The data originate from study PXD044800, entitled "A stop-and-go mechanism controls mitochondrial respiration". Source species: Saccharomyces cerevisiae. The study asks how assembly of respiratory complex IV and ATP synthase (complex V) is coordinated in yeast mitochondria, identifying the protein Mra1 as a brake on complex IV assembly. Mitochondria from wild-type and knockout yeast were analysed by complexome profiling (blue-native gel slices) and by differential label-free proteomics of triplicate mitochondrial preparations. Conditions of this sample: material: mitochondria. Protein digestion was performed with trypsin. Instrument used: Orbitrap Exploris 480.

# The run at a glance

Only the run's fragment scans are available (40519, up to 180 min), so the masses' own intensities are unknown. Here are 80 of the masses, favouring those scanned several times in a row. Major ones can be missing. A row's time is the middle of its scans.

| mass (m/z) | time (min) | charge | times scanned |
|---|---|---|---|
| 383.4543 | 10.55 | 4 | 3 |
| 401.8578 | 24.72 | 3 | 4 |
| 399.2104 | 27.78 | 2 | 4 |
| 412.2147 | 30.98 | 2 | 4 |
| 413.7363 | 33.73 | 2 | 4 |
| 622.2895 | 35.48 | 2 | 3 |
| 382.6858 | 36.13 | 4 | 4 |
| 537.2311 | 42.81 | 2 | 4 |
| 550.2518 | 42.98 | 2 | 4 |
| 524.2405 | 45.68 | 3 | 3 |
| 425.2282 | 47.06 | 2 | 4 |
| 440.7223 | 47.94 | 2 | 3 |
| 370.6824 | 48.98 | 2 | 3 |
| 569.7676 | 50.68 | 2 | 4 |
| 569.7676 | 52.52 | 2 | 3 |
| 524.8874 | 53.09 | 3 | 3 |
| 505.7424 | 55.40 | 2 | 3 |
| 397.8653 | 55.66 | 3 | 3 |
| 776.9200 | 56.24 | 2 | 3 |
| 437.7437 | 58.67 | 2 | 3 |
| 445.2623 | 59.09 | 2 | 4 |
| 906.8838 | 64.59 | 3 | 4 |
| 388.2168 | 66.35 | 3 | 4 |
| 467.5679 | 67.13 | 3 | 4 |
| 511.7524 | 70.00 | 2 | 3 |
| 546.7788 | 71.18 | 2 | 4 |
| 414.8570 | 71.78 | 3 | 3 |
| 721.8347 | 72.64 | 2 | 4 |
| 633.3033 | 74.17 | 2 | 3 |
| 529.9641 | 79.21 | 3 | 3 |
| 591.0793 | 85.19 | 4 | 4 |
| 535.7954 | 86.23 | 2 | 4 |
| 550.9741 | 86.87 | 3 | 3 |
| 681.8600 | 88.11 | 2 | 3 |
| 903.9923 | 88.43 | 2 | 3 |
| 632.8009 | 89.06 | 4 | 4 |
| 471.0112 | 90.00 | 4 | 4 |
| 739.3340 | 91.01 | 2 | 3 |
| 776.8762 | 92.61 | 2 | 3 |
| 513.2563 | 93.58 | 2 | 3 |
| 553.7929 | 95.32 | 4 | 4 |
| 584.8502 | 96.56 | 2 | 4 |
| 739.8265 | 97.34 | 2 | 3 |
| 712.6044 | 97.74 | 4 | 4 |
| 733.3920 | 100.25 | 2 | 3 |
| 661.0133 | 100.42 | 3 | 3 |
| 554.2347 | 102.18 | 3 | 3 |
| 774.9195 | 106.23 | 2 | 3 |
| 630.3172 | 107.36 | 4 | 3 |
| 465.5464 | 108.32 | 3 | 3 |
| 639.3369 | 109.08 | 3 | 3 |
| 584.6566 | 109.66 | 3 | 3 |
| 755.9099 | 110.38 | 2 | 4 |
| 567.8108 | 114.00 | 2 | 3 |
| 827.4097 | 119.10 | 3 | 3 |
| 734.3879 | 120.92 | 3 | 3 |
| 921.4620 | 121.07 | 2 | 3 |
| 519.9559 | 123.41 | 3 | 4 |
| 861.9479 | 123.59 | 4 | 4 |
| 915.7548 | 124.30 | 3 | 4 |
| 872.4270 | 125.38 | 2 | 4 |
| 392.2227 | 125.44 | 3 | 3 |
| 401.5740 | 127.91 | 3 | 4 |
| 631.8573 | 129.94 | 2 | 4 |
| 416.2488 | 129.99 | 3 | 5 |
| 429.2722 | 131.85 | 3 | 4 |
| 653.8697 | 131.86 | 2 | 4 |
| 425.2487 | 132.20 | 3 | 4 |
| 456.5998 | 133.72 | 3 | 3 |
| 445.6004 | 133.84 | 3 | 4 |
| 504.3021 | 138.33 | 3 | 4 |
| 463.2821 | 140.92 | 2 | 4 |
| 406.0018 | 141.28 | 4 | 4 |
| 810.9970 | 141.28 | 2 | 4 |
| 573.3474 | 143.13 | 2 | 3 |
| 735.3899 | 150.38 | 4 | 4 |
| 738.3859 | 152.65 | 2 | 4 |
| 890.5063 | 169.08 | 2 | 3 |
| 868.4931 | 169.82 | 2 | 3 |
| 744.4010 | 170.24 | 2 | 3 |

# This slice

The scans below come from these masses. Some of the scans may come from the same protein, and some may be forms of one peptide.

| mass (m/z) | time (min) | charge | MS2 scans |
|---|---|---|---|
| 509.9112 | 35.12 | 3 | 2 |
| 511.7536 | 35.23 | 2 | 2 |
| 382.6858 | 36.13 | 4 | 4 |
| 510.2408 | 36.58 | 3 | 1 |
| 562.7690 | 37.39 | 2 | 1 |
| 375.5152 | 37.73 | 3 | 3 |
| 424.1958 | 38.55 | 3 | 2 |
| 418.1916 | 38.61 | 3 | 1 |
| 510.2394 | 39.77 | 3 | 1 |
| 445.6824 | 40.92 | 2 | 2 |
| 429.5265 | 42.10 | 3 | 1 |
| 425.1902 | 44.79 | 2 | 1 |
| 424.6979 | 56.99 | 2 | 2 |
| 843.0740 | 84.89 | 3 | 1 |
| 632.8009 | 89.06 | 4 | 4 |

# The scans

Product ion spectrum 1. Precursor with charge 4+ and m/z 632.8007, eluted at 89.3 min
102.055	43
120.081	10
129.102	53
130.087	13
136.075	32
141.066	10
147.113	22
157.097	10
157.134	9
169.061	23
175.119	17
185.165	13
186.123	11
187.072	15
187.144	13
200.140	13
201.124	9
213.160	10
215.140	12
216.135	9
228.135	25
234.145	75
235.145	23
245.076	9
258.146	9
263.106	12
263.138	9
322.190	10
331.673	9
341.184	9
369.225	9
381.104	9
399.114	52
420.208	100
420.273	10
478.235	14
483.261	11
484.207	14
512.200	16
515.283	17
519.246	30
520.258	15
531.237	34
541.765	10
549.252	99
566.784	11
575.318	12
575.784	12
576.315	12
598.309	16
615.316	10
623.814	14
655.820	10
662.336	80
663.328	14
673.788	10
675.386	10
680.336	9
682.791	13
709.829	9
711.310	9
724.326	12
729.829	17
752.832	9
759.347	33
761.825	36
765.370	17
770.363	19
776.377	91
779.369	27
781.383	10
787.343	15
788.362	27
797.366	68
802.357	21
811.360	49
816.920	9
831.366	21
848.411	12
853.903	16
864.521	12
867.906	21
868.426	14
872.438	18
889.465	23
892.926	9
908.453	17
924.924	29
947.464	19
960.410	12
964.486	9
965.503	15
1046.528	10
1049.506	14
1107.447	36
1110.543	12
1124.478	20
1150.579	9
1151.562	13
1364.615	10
Assignments: 147.113 is y1, 234.145 is y2, 420.208 is y4, 549.252 is y5, 662.336 is y6, 331.673 is y6²⁺, 776.377 is y7, 889.465 is y8, 781.383 is y20³⁺, 187.072 is b2, 129.102 is y1-H2O, 130.087 is y1-NH3, 216.135 is y2-H2O, 531.237 is y5-H2O, 759.347 is y7-NH3, 872.438 is y8-NH3, 169.061 is b2-H2O, 399.114 is b4-H2O, 512.200 is b5-H2O, 831.366 is b7-H2O, 960.410 is b8-H2O, 1107.447 is b9-H2O, 682.791 is b11-H2O²⁺, 761.825 is b13-H2O²⁺, 811.360 is b14-H2O²⁺, 867.906 is b15-H2O²⁺, 924.924 is b16-H2O²⁺, 102.055 is a1, 157.097 is internal GV, 185.165 is internal VI-CO, 200.140 is internal IN-CO, 213.160 is internal VI, 228.135 is internal IN, 258.146 is internal KE, 136.075 is Imm-Y
Proposed peptide: EGN[Deamidated]DLYREM[Oxidation]KETGVINLEGESK
Reliability: 85%

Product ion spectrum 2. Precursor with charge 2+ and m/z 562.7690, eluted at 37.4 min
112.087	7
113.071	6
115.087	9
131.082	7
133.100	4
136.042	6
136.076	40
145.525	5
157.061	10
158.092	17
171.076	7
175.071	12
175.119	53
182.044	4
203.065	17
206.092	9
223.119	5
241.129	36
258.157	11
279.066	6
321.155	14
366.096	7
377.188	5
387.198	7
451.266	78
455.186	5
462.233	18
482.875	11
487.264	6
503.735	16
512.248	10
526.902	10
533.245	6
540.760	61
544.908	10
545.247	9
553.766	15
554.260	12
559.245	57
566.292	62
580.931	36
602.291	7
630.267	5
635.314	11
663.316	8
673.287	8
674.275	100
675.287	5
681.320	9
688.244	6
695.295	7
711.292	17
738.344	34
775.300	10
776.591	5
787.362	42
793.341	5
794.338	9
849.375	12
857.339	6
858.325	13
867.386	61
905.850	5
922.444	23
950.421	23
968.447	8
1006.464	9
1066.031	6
Assignments: 175.119 is y1, 451.266 is y3, 566.292 is y4, 681.320 is y5, 738.344 is y6, 867.386 is y7, 512.248 is y8²⁺, 258.157 is b2, 387.198 is b3, 559.245 is b5, 674.275 is b6, 787.362 is b7, 950.421 is b8, 158.092 is y1-NH3, 321.155 is y2-NH3, 663.316 is y5-H2O, 849.375 is y7-H2O, 1006.464 is y8-NH3, 503.735 is y8-NH3²⁺, 241.129 is b2-NH3, 553.766 is precursor-H2O²⁺, 554.260 is precursor-NH3²⁺, 112.087 is Imm-R-NH3, 136.076 is Imm-Y
Proposed peptide: TREGN[Deamidated]DLYR
Reliability: 99%

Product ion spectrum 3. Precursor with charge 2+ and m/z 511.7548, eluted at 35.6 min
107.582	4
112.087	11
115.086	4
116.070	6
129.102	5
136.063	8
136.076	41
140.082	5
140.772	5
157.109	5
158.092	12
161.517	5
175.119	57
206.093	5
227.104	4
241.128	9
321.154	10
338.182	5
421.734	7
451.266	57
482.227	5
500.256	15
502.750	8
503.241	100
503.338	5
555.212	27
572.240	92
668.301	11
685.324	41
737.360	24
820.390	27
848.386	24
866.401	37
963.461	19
Compared with scan 2, the neutral mass is about 102.03 Da lighter. Shared peaks include scan 2's y1 and y3. Moved by the same mass: scan 2's b6 to 572.240 (b5 here), b7 to 685.324 (b6 here), b8 to 848.386 (b7 here).
Assignments: 175.119 is y1, 338.182 is y2, 451.266 is y3, 737.360 is y6, 866.401 is y7, 572.240 is b5, 685.324 is b6, 848.386 is b7, 157.109 is y1-H2O, 158.092 is y1-NH3, 321.154 is y2-NH3, 555.212 is b5-NH3, 668.301 is b6-NH3, 820.390 is a7, 502.750 is precursor-H2O²⁺, 503.241 is precursor-NH3²⁺, 112.087 is Imm-R-NH3, 136.076 is Imm-Y
Proposed peptide: REGNDLYR
Reliability: 99%

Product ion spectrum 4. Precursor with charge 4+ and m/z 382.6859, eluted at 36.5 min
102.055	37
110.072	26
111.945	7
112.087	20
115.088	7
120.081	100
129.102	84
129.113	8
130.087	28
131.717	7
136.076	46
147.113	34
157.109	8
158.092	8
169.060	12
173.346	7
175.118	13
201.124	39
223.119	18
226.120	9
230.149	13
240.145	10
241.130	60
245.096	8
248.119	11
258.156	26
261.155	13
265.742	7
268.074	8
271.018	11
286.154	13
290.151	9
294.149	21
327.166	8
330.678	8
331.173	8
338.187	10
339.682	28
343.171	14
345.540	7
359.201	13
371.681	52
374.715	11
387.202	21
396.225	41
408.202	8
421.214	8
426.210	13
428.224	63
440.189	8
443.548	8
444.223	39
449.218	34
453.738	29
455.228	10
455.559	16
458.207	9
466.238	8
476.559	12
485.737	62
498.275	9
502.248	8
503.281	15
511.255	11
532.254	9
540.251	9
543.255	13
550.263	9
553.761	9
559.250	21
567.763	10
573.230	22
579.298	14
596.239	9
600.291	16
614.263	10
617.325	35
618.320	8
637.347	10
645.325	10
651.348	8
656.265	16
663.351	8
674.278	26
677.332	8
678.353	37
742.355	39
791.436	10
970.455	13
Assignments: 147.113 is y1, 294.149 is y2, 579.298 is y4, 290.151 is y4²⁺, 742.355 is y5, 371.681 is y5²⁺, 248.119 is y5³⁺, 428.224 is y6²⁺, 970.455 is y7, 485.737 is y7²⁺, 258.156 is b2, 387.202 is b3, 444.223 is b4, 129.102 is y1-H2O, 130.087 is y1-NH3, 230.149 is y2-CH4SO, 678.353 is y5-CH4SO, 339.682 is y5-CH4SO²⁺, 396.225 is y6-CH4SO²⁺, 453.738 is y7-CH4SO²⁺, 240.145 is b2-H2O, 241.130 is b2-NH3, 426.210 is b4-H2O, 540.251 is b5-H2O, 656.265 is b6-NH3, 359.201 is a3, 343.171 is internal REG, 449.218 is internal YRE, 102.055 is Imm-E, 112.087 is Imm-R-NH3, 129.113 is Imm-R, 136.076 is Imm-Y
Proposed peptide: TREGNDLYREM[Oxidation]K
Reliability: 99%

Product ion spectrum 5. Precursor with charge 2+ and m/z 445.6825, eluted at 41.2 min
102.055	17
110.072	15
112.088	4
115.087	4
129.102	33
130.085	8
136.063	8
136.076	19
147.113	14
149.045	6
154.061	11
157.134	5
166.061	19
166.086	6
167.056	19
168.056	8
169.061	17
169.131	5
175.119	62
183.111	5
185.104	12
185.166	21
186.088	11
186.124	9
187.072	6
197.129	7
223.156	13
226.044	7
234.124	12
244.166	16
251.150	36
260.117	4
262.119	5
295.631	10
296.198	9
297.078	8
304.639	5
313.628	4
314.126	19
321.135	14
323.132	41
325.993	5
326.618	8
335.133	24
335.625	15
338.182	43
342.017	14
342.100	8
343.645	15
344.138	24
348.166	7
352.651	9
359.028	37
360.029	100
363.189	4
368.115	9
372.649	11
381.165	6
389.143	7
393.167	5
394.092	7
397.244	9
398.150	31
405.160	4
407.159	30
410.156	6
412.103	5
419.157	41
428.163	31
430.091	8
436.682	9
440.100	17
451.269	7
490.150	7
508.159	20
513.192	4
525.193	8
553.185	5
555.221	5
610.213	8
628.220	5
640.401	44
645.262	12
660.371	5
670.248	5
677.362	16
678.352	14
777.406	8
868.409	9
Against scan 3, the neutral mass is about 132.14 Da lighter. Shared peaks include scan 3's y1, y2 and y3. Moved by the same mass: scan 3's b5 to 440.100 (b4 here), b6 to 553.185 (b5 here).
Assignments: 175.119 is y1, 338.182 is y2, 451.269 is y3, 295.631 is y4²⁺, 352.651 is y5²⁺, 381.165 is y6²⁺, 187.072 is b2, 440.100 is b4, 553.185 is b5, 343.645 is y5-H2O²⁺, 344.138 is y5-NH3²⁺, 372.649 is y6-NH3²⁺, 169.061 is b2-H2O, 102.055 is a1, 412.103 is a4, 525.193 is a5, 436.682 is precursor-H2O²⁺, 112.088 is Imm-R-NH3, 136.076 is Imm-Y
Proposed peptide: EGNDLYR with an aluminium ion in place of three protons (+23.958 Da) (unlocalised)
Reliability: 90%

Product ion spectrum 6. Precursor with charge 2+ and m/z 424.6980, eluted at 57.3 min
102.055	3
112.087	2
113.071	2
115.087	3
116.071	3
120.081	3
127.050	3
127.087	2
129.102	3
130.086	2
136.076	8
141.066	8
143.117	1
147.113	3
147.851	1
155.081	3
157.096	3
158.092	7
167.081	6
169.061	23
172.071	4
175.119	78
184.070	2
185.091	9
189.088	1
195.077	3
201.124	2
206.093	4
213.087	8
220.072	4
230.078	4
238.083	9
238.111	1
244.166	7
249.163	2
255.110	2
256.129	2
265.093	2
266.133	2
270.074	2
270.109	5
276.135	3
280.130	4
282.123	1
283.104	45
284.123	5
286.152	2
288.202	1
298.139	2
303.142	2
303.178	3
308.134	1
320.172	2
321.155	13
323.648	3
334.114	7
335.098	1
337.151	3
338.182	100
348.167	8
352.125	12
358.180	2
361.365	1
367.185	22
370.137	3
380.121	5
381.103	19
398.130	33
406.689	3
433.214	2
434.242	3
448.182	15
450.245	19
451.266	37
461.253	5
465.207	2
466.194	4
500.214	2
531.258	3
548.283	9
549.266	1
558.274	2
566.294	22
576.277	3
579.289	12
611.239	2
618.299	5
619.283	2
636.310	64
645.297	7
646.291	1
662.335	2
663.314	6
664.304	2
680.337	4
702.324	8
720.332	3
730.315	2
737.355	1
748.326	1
Compared with scan 5, the neutral mass is about 41.97 Da lighter. The peaks in common include that scan's y1, y2 and y3. Moved by the same mass: scan 5's b4 to 398.130.
Assignments: 175.119 is y1, 338.182 is y2, 451.266 is y3, 566.294 is y4, 680.337 is y5, 737.355 is y6, 169.061 is b2, 283.104 is b3, 398.130 is b4, 158.092 is y1-NH3, 320.172 is y2-H2O, 321.155 is y2-NH3, 434.242 is y3-NH3, 548.283 is y4-H2O, 549.266 is y4-NH3, 663.314 is y5-NH3, 720.332 is y6-NH3, 265.093 is b3-H2O, 380.121 is b4-H2O, 381.103 is b4-NH3, 141.066 is a2, 255.110 is a3, 370.137 is a4, 172.071 is internal GN, 230.078 is internal ND, 102.055 is Imm-E, 112.087 is Imm-R-NH3, 136.076 is Imm-Y
Proposed peptide: [Glu->pyro-Glu]-EGNDLYR
Reliability: 90%

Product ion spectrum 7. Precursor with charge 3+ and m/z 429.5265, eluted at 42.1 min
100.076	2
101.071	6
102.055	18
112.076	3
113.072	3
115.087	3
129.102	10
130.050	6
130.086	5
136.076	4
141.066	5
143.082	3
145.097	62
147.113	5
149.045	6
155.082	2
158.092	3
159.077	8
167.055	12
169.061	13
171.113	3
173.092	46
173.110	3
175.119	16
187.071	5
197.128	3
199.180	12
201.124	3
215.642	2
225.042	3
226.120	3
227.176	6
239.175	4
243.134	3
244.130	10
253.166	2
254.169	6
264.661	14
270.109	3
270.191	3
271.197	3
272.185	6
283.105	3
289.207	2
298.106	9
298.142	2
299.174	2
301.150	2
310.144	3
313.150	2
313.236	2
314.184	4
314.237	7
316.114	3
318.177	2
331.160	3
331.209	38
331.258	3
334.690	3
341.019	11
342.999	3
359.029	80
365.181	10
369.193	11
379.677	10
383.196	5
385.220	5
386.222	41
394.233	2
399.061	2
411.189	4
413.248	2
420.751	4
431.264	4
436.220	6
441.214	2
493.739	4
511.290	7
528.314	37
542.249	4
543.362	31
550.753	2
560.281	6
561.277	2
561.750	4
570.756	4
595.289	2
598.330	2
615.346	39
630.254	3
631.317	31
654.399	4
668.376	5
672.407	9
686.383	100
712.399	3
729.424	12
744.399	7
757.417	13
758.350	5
Assignments: 147.113 is y1, 310.144 is y2, 595.289 is y4, 298.142 is y4²⁺, 758.350 is y5, 379.677 is y5²⁺, 436.220 is y6²⁺, 493.739 is y7²⁺, 550.753 is y8²⁺, 187.071 is b2, 129.102 is y1-H2O, 130.086 is y1-NH3, 542.249 is y8-NH3²⁺, 570.756 is y9-NH3²⁺, 169.061 is b2-H2O, 283.105 is b3-H2O, 102.055 is a1, 159.077 is a2, 136.076 is Imm-Y
Proposed peptide: EGNDLYREM[Dioxidation]K
Reliability: 40%

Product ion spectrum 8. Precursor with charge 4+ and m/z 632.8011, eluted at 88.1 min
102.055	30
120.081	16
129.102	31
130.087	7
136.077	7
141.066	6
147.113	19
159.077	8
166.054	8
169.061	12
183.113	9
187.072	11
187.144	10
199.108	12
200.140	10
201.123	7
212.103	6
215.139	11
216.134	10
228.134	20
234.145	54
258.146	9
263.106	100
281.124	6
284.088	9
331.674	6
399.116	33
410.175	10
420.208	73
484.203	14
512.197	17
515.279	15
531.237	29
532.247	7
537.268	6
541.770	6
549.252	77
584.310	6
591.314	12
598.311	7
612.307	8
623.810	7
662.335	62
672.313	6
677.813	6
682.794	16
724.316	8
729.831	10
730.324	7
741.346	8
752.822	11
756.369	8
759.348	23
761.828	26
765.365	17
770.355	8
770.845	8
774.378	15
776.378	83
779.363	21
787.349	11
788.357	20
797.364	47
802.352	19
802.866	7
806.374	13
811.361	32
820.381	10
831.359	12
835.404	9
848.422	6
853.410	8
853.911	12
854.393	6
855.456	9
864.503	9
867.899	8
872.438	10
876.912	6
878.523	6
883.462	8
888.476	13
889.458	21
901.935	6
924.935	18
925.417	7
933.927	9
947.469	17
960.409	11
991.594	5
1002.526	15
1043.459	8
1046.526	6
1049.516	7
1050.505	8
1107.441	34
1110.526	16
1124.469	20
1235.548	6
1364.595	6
The same precursor as scan 1. The peaks in common include scan 1's y1, y2, y4, y5, y6, y6²⁺, y7 and y8.
Assignments: 147.113 is y1, 234.145 is y2, 420.208 is y4, 549.252 is y5, 662.335 is y6, 331.674 is y6²⁺, 776.378 is y7, 889.458 is y8, 187.072 is b2, 770.845 is b13²⁺, 820.381 is b14²⁺, 876.912 is b15²⁺, 933.927 is b16²⁺, 129.102 is y1-H2O, 130.087 is y1-NH3, 216.134 is y2-H2O, 531.237 is y5-H2O, 759.348 is y7-NH3, 872.438 is y8-NH3, 169.061 is b2-H2O, 284.088 is b3-H2O, 399.116 is b4-H2O, 512.197 is b5-H2O, 831.359 is b7-H2O, 960.409 is b8-H2O, 1107.441 is b9-H2O, 1235.548 is b10-H2O, 1364.595 is b11-H2O, 682.794 is b11-H2O²⁺, 761.828 is b13-H2O²⁺, 811.361 is b14-H2O²⁺, 867.899 is b15-H2O²⁺, 924.935 is b16-H2O²⁺, 925.417 is b16-NH3²⁺, 102.055 is a1, 159.077 is a2, 200.140 is internal IN-CO, 228.134 is internal IN, 258.146 is internal KE, 136.077 is Imm-Y
Proposed peptide: EGN[Deamidated]DLYREM[Oxidation]KETGVINLEGESK
Reliability: 90%

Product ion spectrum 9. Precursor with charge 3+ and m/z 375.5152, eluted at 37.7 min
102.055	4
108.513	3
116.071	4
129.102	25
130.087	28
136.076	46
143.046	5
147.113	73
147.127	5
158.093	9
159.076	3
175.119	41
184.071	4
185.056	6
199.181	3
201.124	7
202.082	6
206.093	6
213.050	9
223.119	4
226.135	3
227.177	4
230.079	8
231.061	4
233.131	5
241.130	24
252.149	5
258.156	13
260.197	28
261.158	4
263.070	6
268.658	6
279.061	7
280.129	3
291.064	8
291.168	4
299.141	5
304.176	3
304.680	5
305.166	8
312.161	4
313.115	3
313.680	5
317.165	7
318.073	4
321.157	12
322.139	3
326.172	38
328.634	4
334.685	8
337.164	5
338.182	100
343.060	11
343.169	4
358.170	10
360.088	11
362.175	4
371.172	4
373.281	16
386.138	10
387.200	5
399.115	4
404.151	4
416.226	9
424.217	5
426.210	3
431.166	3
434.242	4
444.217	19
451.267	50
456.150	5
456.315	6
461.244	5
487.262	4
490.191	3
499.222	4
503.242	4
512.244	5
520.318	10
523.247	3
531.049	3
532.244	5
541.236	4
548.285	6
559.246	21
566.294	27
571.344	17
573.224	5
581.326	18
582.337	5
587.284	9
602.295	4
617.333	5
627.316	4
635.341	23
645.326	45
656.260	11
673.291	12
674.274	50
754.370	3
The same neutral mass as scan 2, in a different charge state and at about the same time. Recurring here: that scan's b2, b3, b5, b6, y1, y3, y4 and y8²⁺.
Assignments: 175.119 is y1, 338.182 is y2, 451.267 is y3, 226.135 is y3²⁺, 566.294 is y4, 512.244 is y8²⁺, 258.156 is b2, 387.200 is b3, 444.217 is b4, 559.246 is b5, 280.129 is b5²⁺, 674.274 is b6, 158.093 is y1-NH3, 321.157 is y2-NH3, 434.242 is y3-NH3, 548.285 is y4-H2O, 503.242 is y8-H2O²⁺, 241.130 is b2-NH3, 426.210 is b4-H2O, 541.236 is b5-H2O, 656.260 is b6-H2O, 328.634 is b6-H2O²⁺, 416.226 is a4, 231.061 is internal N[Deamidated]D, 102.055 is Imm-E, 136.076 is Imm-Y
Proposed peptide: TREGN[Deamidated]DLYR
Reliability: 99%

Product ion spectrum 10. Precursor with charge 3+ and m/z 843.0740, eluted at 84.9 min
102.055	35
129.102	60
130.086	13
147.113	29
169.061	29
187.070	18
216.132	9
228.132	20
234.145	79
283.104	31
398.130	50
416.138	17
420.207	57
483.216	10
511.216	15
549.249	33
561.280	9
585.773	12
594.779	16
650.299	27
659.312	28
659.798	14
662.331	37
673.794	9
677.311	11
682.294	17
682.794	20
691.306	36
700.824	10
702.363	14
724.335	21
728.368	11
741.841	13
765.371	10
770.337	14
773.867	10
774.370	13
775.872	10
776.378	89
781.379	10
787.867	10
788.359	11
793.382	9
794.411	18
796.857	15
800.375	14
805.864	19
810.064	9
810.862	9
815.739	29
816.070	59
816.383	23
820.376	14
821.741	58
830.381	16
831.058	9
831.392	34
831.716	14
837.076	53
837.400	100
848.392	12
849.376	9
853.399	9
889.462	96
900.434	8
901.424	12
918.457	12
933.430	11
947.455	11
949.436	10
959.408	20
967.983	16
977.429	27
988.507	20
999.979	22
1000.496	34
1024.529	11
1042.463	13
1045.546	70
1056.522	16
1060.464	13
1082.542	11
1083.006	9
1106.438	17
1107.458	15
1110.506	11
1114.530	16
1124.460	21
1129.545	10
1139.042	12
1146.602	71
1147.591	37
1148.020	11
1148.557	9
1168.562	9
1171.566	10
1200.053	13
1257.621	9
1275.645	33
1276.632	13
Against scan 1, this peptide measures about 0.97 Da lighter. Recurring here: scan 1's b2, y1, y2, y4, y5, y6, y7 and y8.
Assignments: 147.113 is y1, 234.145 is y2, 420.207 is y4, 549.249 is y5, 662.331 is y6, 776.378 is y7, 889.462 is y8, 1045.546 is y10, 1146.602 is y11, 1275.645 is y12, 702.363 is y13²⁺, 918.457 is y16²⁺, 999.979 is y17²⁺, 1056.522 is y18²⁺, 187.070 is b2, 416.138 is b4, 848.392 is b7, 977.429 is b8, 1124.460 is b9, 691.306 is b11²⁺, 741.841 is b12²⁺, 770.337 is b13²⁺, 933.430 is b16²⁺, 1083.006 is b19²⁺, 129.102 is y1-H2O, 130.086 is y1-NH3, 216.132 is y2-H2O, 1257.621 is y12-H2O, 831.392 is y15-H2O²⁺, 1024.529 is y18-CH4SO²⁺, 169.061 is b2-H2O, 283.104 is b3-H2O, 398.130 is b4-H2O, 511.216 is b5-H2O, 830.381 is b7-H2O, 959.408 is b8-H2O, 1060.464 is b9-CH4SO, 1106.438 is b9-H2O, 1107.458 is b9-NH3, 682.294 is b11-H2O²⁺, 682.794 is b11-NH3²⁺, 810.862 is b14-H2O²⁺, 1139.042 is b20-NH3²⁺, 102.055 is a1, 949.436 is a8, 837.076 is precursor-H2O³⁺, 837.400 is precursor-NH3³⁺, 228.132 is internal IN, 561.280 is internal REM[Oxidation]K
Proposed peptide: EGNDLYREM[Oxidation]KETGVINLEGESK
Reliability: 99%

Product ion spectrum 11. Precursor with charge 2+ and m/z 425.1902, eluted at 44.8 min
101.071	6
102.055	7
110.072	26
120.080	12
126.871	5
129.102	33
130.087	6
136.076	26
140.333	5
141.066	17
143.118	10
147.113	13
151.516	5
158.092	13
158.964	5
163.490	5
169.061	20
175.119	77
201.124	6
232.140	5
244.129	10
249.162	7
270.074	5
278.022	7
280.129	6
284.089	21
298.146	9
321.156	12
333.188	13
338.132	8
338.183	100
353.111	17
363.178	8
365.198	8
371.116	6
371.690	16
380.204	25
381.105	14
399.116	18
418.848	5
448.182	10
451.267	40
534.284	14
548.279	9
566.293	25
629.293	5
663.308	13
Against scan 6, this peptide measures about 0.98 Da heavier. Shared peaks include that scan's y1, y2, y3 and y4. Moved by the same mass: scan 6's b3 to 284.089, b4 to 399.116.
Assignments: 175.119 is y1, 338.183 is y2, 451.267 is y3, 566.293 is y4, 663.308 is y5, 284.089 is b3, 399.116 is b4, 158.092 is y1-NH3, 321.156 is y2-NH3, 548.279 is y4-H2O, 169.061 is b2-H2O, 381.105 is b4-H2O, 102.055 is a1, 270.074 is internal GN[Ammonia-loss]D, 136.076 is Imm-Y
Proposed peptide: EGN[Ammonia-loss]DLYR
Reliability: 75%

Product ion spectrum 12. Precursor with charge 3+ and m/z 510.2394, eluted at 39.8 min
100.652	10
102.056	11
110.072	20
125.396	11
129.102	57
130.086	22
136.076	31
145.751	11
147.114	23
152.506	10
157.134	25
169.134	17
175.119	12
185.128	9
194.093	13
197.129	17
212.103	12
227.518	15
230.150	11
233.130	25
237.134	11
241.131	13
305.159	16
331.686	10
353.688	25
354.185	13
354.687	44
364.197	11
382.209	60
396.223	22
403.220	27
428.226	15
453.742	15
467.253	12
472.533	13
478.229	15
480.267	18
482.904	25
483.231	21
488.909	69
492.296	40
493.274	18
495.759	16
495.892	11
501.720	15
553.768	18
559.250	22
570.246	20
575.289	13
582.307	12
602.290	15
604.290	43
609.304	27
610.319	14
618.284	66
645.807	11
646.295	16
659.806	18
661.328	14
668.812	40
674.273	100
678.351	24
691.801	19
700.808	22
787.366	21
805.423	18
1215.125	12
Relative to scan 9, the neutral mass is about 404.17 Da heavier. Shared peaks include scan 9's b5 and b6. Moved by the same mass, divided by the ion's charge: that scan's y3²⁺ to 428.226 (y6²⁺ here).
Assignments: 147.114 is y1, 212.103 is y3²⁺, 428.226 is y6²⁺, 559.250 is b5, 674.273 is b6, 787.366 is b7, 553.768 is b9²⁺, 618.284 is b10²⁺, 691.801 is b11²⁺, 129.102 is y1-H2O, 130.086 is y1-NH3, 230.150 is y2-CH4SO, 396.223 is y6-CH4SO²⁺, 241.131 is b2-NH3, 488.909 is precursor-CH4SO³⁺, 102.056 is Imm-E, 136.076 is Imm-Y
Proposed peptide: TREGN[Deamidated]DLYREM[Oxidation]K
Reliability: 95%

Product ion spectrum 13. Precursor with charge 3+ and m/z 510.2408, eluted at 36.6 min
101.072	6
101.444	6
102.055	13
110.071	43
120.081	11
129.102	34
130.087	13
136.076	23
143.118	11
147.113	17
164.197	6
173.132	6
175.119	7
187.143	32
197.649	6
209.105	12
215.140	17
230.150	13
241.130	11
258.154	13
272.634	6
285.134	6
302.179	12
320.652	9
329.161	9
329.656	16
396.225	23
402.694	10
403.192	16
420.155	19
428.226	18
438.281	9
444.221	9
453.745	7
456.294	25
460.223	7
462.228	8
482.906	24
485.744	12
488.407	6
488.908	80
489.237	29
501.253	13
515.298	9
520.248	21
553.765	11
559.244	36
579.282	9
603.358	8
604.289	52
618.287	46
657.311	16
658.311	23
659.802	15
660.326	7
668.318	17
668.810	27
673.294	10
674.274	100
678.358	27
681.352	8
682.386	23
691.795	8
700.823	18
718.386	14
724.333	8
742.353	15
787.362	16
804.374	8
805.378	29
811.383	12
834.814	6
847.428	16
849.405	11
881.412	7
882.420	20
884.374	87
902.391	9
Same precursor as scan 12, but 3 min earlier. Shared peaks include that scan's b5, b6, b7, b9²⁺, b10²⁺, b11²⁺, y1 and y6²⁺.
Assignments: 147.113 is y1, 579.282 is y4, 742.353 is y5, 428.226 is y6²⁺, 485.744 is y7²⁺, 258.154 is b2, 444.221 is b4, 559.244 is b5, 674.274 is b6, 787.362 is b7, 553.765 is b9²⁺, 618.287 is b10²⁺, 691.795 is b11²⁺, 129.102 is y1-H2O, 130.087 is y1-NH3, 230.150 is y2-CH4SO, 678.358 is y5-CH4SO, 724.333 is y5-H2O, 396.225 is y6-CH4SO²⁺, 241.130 is b2-NH3, 488.908 is precursor-CH4SO³⁺, 102.055 is Imm-E, 136.076 is Imm-Y
Proposed peptide: TREGN[Deamidated]DLYREM[Oxidation]K
Reliability: 99%

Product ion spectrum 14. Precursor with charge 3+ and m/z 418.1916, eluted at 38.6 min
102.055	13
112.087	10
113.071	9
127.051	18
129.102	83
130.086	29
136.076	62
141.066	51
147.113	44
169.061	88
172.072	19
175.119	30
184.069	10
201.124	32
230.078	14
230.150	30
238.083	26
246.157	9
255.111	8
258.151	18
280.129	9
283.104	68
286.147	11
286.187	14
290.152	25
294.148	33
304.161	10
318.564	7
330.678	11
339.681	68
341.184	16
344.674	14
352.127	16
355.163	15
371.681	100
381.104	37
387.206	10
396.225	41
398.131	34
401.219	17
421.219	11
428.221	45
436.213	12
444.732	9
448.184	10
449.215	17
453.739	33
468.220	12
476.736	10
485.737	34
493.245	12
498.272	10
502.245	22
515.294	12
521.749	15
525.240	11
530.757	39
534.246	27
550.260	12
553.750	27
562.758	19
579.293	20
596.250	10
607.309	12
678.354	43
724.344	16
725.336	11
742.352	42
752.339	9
Against scan 4, this peptide measures about 275.16 Da lighter. The peaks in common include that scan's y1, y2, y4, y4²⁺, y5, y5²⁺, y6²⁺ and y7²⁺. Shifted by that mass: scan 4's b4 to 169.061 (b2 here).
Assignments: 147.113 is y1, 294.148 is y2, 579.293 is y4, 290.152 is y4²⁺, 742.352 is y5, 371.681 is y5²⁺, 428.221 is y6²⁺, 485.737 is y7²⁺, 169.061 is b2, 283.104 is b3, 398.131 is b4, 129.102 is y1-H2O, 130.086 is y1-NH3, 230.150 is y2-CH4SO, 515.294 is y4-CH4SO, 258.151 is y4-CH4SO²⁺, 678.354 is y5-CH4SO, 724.344 is y5-H2O, 725.336 is y5-NH3, 339.681 is y5-CH4SO²⁺, 396.225 is y6-CH4SO²⁺, 453.739 is y7-CH4SO²⁺, 476.736 is y7-H2O²⁺, 534.246 is y8-NH3²⁺, 562.758 is y9-NH3²⁺, 381.104 is b4-NH3, 141.066 is a2, 255.111 is a3, 172.072 is internal GN, 230.078 is internal ND, 449.215 is internal YRE, 596.250 is internal YREM[Oxidation], 102.055 is Imm-E, 112.087 is Imm-R-NH3, 136.076 is Imm-Y
Proposed peptide: [Glu->pyro-Glu]-EGNDLYREM[Oxidation]K
Reliability: 75%

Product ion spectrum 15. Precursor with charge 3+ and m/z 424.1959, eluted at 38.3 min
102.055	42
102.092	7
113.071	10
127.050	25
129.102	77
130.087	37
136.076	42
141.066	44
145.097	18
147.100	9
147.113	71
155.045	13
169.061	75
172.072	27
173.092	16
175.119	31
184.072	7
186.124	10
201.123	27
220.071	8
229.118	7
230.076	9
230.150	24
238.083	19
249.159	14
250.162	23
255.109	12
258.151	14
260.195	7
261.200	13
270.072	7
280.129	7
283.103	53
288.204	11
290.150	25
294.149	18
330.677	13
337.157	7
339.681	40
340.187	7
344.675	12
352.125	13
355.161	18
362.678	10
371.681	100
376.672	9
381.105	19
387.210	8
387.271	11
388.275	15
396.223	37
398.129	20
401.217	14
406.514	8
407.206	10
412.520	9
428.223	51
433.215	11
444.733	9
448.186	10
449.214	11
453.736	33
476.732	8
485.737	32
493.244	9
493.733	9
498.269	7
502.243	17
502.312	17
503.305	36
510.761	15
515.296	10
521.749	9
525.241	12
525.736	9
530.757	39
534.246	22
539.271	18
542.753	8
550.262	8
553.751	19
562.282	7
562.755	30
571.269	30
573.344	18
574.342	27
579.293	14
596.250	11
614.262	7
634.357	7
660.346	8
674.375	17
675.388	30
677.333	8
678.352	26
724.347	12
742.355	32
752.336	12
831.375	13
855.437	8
Compared with scan 4, the neutral mass is about 257.15 Da lighter. Recurring here: that scan's y1, y2, y4, y4²⁺, y5, y5²⁺, y6²⁺ and y7²⁺.
Assignments: 147.113 is y1, 294.149 is y2, 579.293 is y4, 290.150 is y4²⁺, 742.355 is y5, 371.681 is y5²⁺, 855.437 is y6, 428.223 is y6²⁺, 485.737 is y7²⁺, 542.753 is y8²⁺, 571.269 is y9²⁺, 129.102 is y1-H2O, 130.087 is y1-NH3, 230.150 is y2-CH4SO, 515.296 is y4-CH4SO, 258.151 is y4-CH4SO²⁺, 678.352 is y5-CH4SO, 724.347 is y5-H2O, 339.681 is y5-CH4SO²⁺, 362.678 is y5-H2O²⁺, 396.223 is y6-CH4SO²⁺, 453.736 is y7-CH4SO²⁺, 476.732 is y7-H2O²⁺, 510.761 is y8-CH4SO²⁺, 534.246 is y8-NH3²⁺, 539.271 is y9-CH4SO²⁺, 562.755 is y9-NH3²⁺, 169.061 is b2-H2O, 283.103 is b3-H2O, 398.129 is b4-H2O, 102.055 is a1, 449.214 is internal YRE, 596.250 is internal YREM[Oxidation], 136.076 is Imm-Y
Proposed peptide: EGNDLYREM[Oxidation]K
Reliability: 99%

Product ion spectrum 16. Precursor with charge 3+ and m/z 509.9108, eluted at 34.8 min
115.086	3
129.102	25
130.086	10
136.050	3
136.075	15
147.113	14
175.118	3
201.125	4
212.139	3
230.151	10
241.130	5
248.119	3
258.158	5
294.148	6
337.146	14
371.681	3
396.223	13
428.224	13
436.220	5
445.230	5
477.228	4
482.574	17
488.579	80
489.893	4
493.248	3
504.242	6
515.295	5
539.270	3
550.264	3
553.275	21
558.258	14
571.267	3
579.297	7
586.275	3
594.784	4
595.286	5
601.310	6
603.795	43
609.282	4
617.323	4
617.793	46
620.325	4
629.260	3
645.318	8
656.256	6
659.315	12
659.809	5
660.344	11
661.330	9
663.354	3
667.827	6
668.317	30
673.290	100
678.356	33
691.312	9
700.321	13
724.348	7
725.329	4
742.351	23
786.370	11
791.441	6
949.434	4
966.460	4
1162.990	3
Same neutral mass as scan 4, at another charge, but 2 min earlier. Shared peaks include scan 4's b2, y1, y2, y4, y5, y5²⁺ and y6²⁺.
Assignments: 147.113 is y1, 294.148 is y2, 579.297 is y4, 742.351 is y5, 371.681 is y5²⁺, 428.224 is y6²⁺, 571.267 is y9²⁺, 258.158 is b2, 558.258 is b5, 673.290 is b6, 337.146 is b6²⁺, 786.370 is b7, 949.434 is b8, 553.275 is b9²⁺, 617.793 is b10²⁺, 691.312 is b11²⁺, 129.102 is y1-H2O, 130.086 is y1-NH3, 230.151 is y2-CH4SO, 515.295 is y4-CH4SO, 678.356 is y5-CH4SO, 724.348 is y5-H2O, 725.329 is y5-NH3, 791.441 is y6-CH4SO, 396.223 is y6-CH4SO²⁺, 477.228 is y7-NH3²⁺, 539.270 is y9-CH4SO²⁺, 241.130 is b2-NH3, 656.256 is b6-NH3, 609.282 is b10-NH3²⁺, 488.579 is precursor-CH4SO³⁺, 504.242 is precursor-NH3³⁺, 136.075 is Imm-Y
Proposed peptide: TREGNDLYREM[Oxidation]K
Reliability: 99%

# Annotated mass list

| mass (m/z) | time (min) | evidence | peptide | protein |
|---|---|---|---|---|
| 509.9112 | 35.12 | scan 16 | TREGNDLYREM[Oxidation]K | ATP2 |
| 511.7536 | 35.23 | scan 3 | REGNDLYR | ATP2 |
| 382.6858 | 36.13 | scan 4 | TREGNDLYREM[Oxidation]K | ATP2 |
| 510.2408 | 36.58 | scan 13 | TREGN[Deamidated]DLYREM[Oxidation]K | ATP2 |
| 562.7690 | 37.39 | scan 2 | TREGN[Deamidated]DLYR | ATP2 |
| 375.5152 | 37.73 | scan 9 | TREGN[Deamidated]DLYR | ATP2 |
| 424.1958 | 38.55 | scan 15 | EGNDLYREM[Oxidation]K | ATP2 |
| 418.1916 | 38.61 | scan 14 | [Glu->pyro-Glu]-EGNDLYREM[Oxidation]K (uncertain) | ATP2, if the peptide is right |
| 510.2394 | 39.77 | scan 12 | TREGN[Deamidated]DLYREM[Oxidation]K | ATP2 |
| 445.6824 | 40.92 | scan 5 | EGNDLYR, carrying an aluminium ion in place of three protons (+23.958 Da) at an undetermined site | ATP2 |
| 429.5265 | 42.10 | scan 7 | EGNDLYREM[Dioxidation]K (only a guess) | ATP2, if the peptide is right |
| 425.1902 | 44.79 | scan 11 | EGN[Ammonia-loss]DLYR (uncertain) | ATP2, if the peptide is right |
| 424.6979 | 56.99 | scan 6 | [Glu->pyro-Glu]-EGNDLYR | ATP2 |
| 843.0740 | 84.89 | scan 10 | EGNDLYREM[Oxidation]KETGVINLEGESK | ATP2 |
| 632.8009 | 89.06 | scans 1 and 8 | EGN[Deamidated]DLYREM[Oxidation]KETGVINLEGESK | ATP2 |

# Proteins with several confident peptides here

- Scans 1, 2, 3, 4, 5, 6, 8, 9, 10, 12, 13, 15 and 16: 6 peptides of ATP synthase subunit beta, mitochondrial (ATP2, P00830). These scans cover residues 224-247 of its 511 residues. Scans 7, 11 and 14 may belong here too.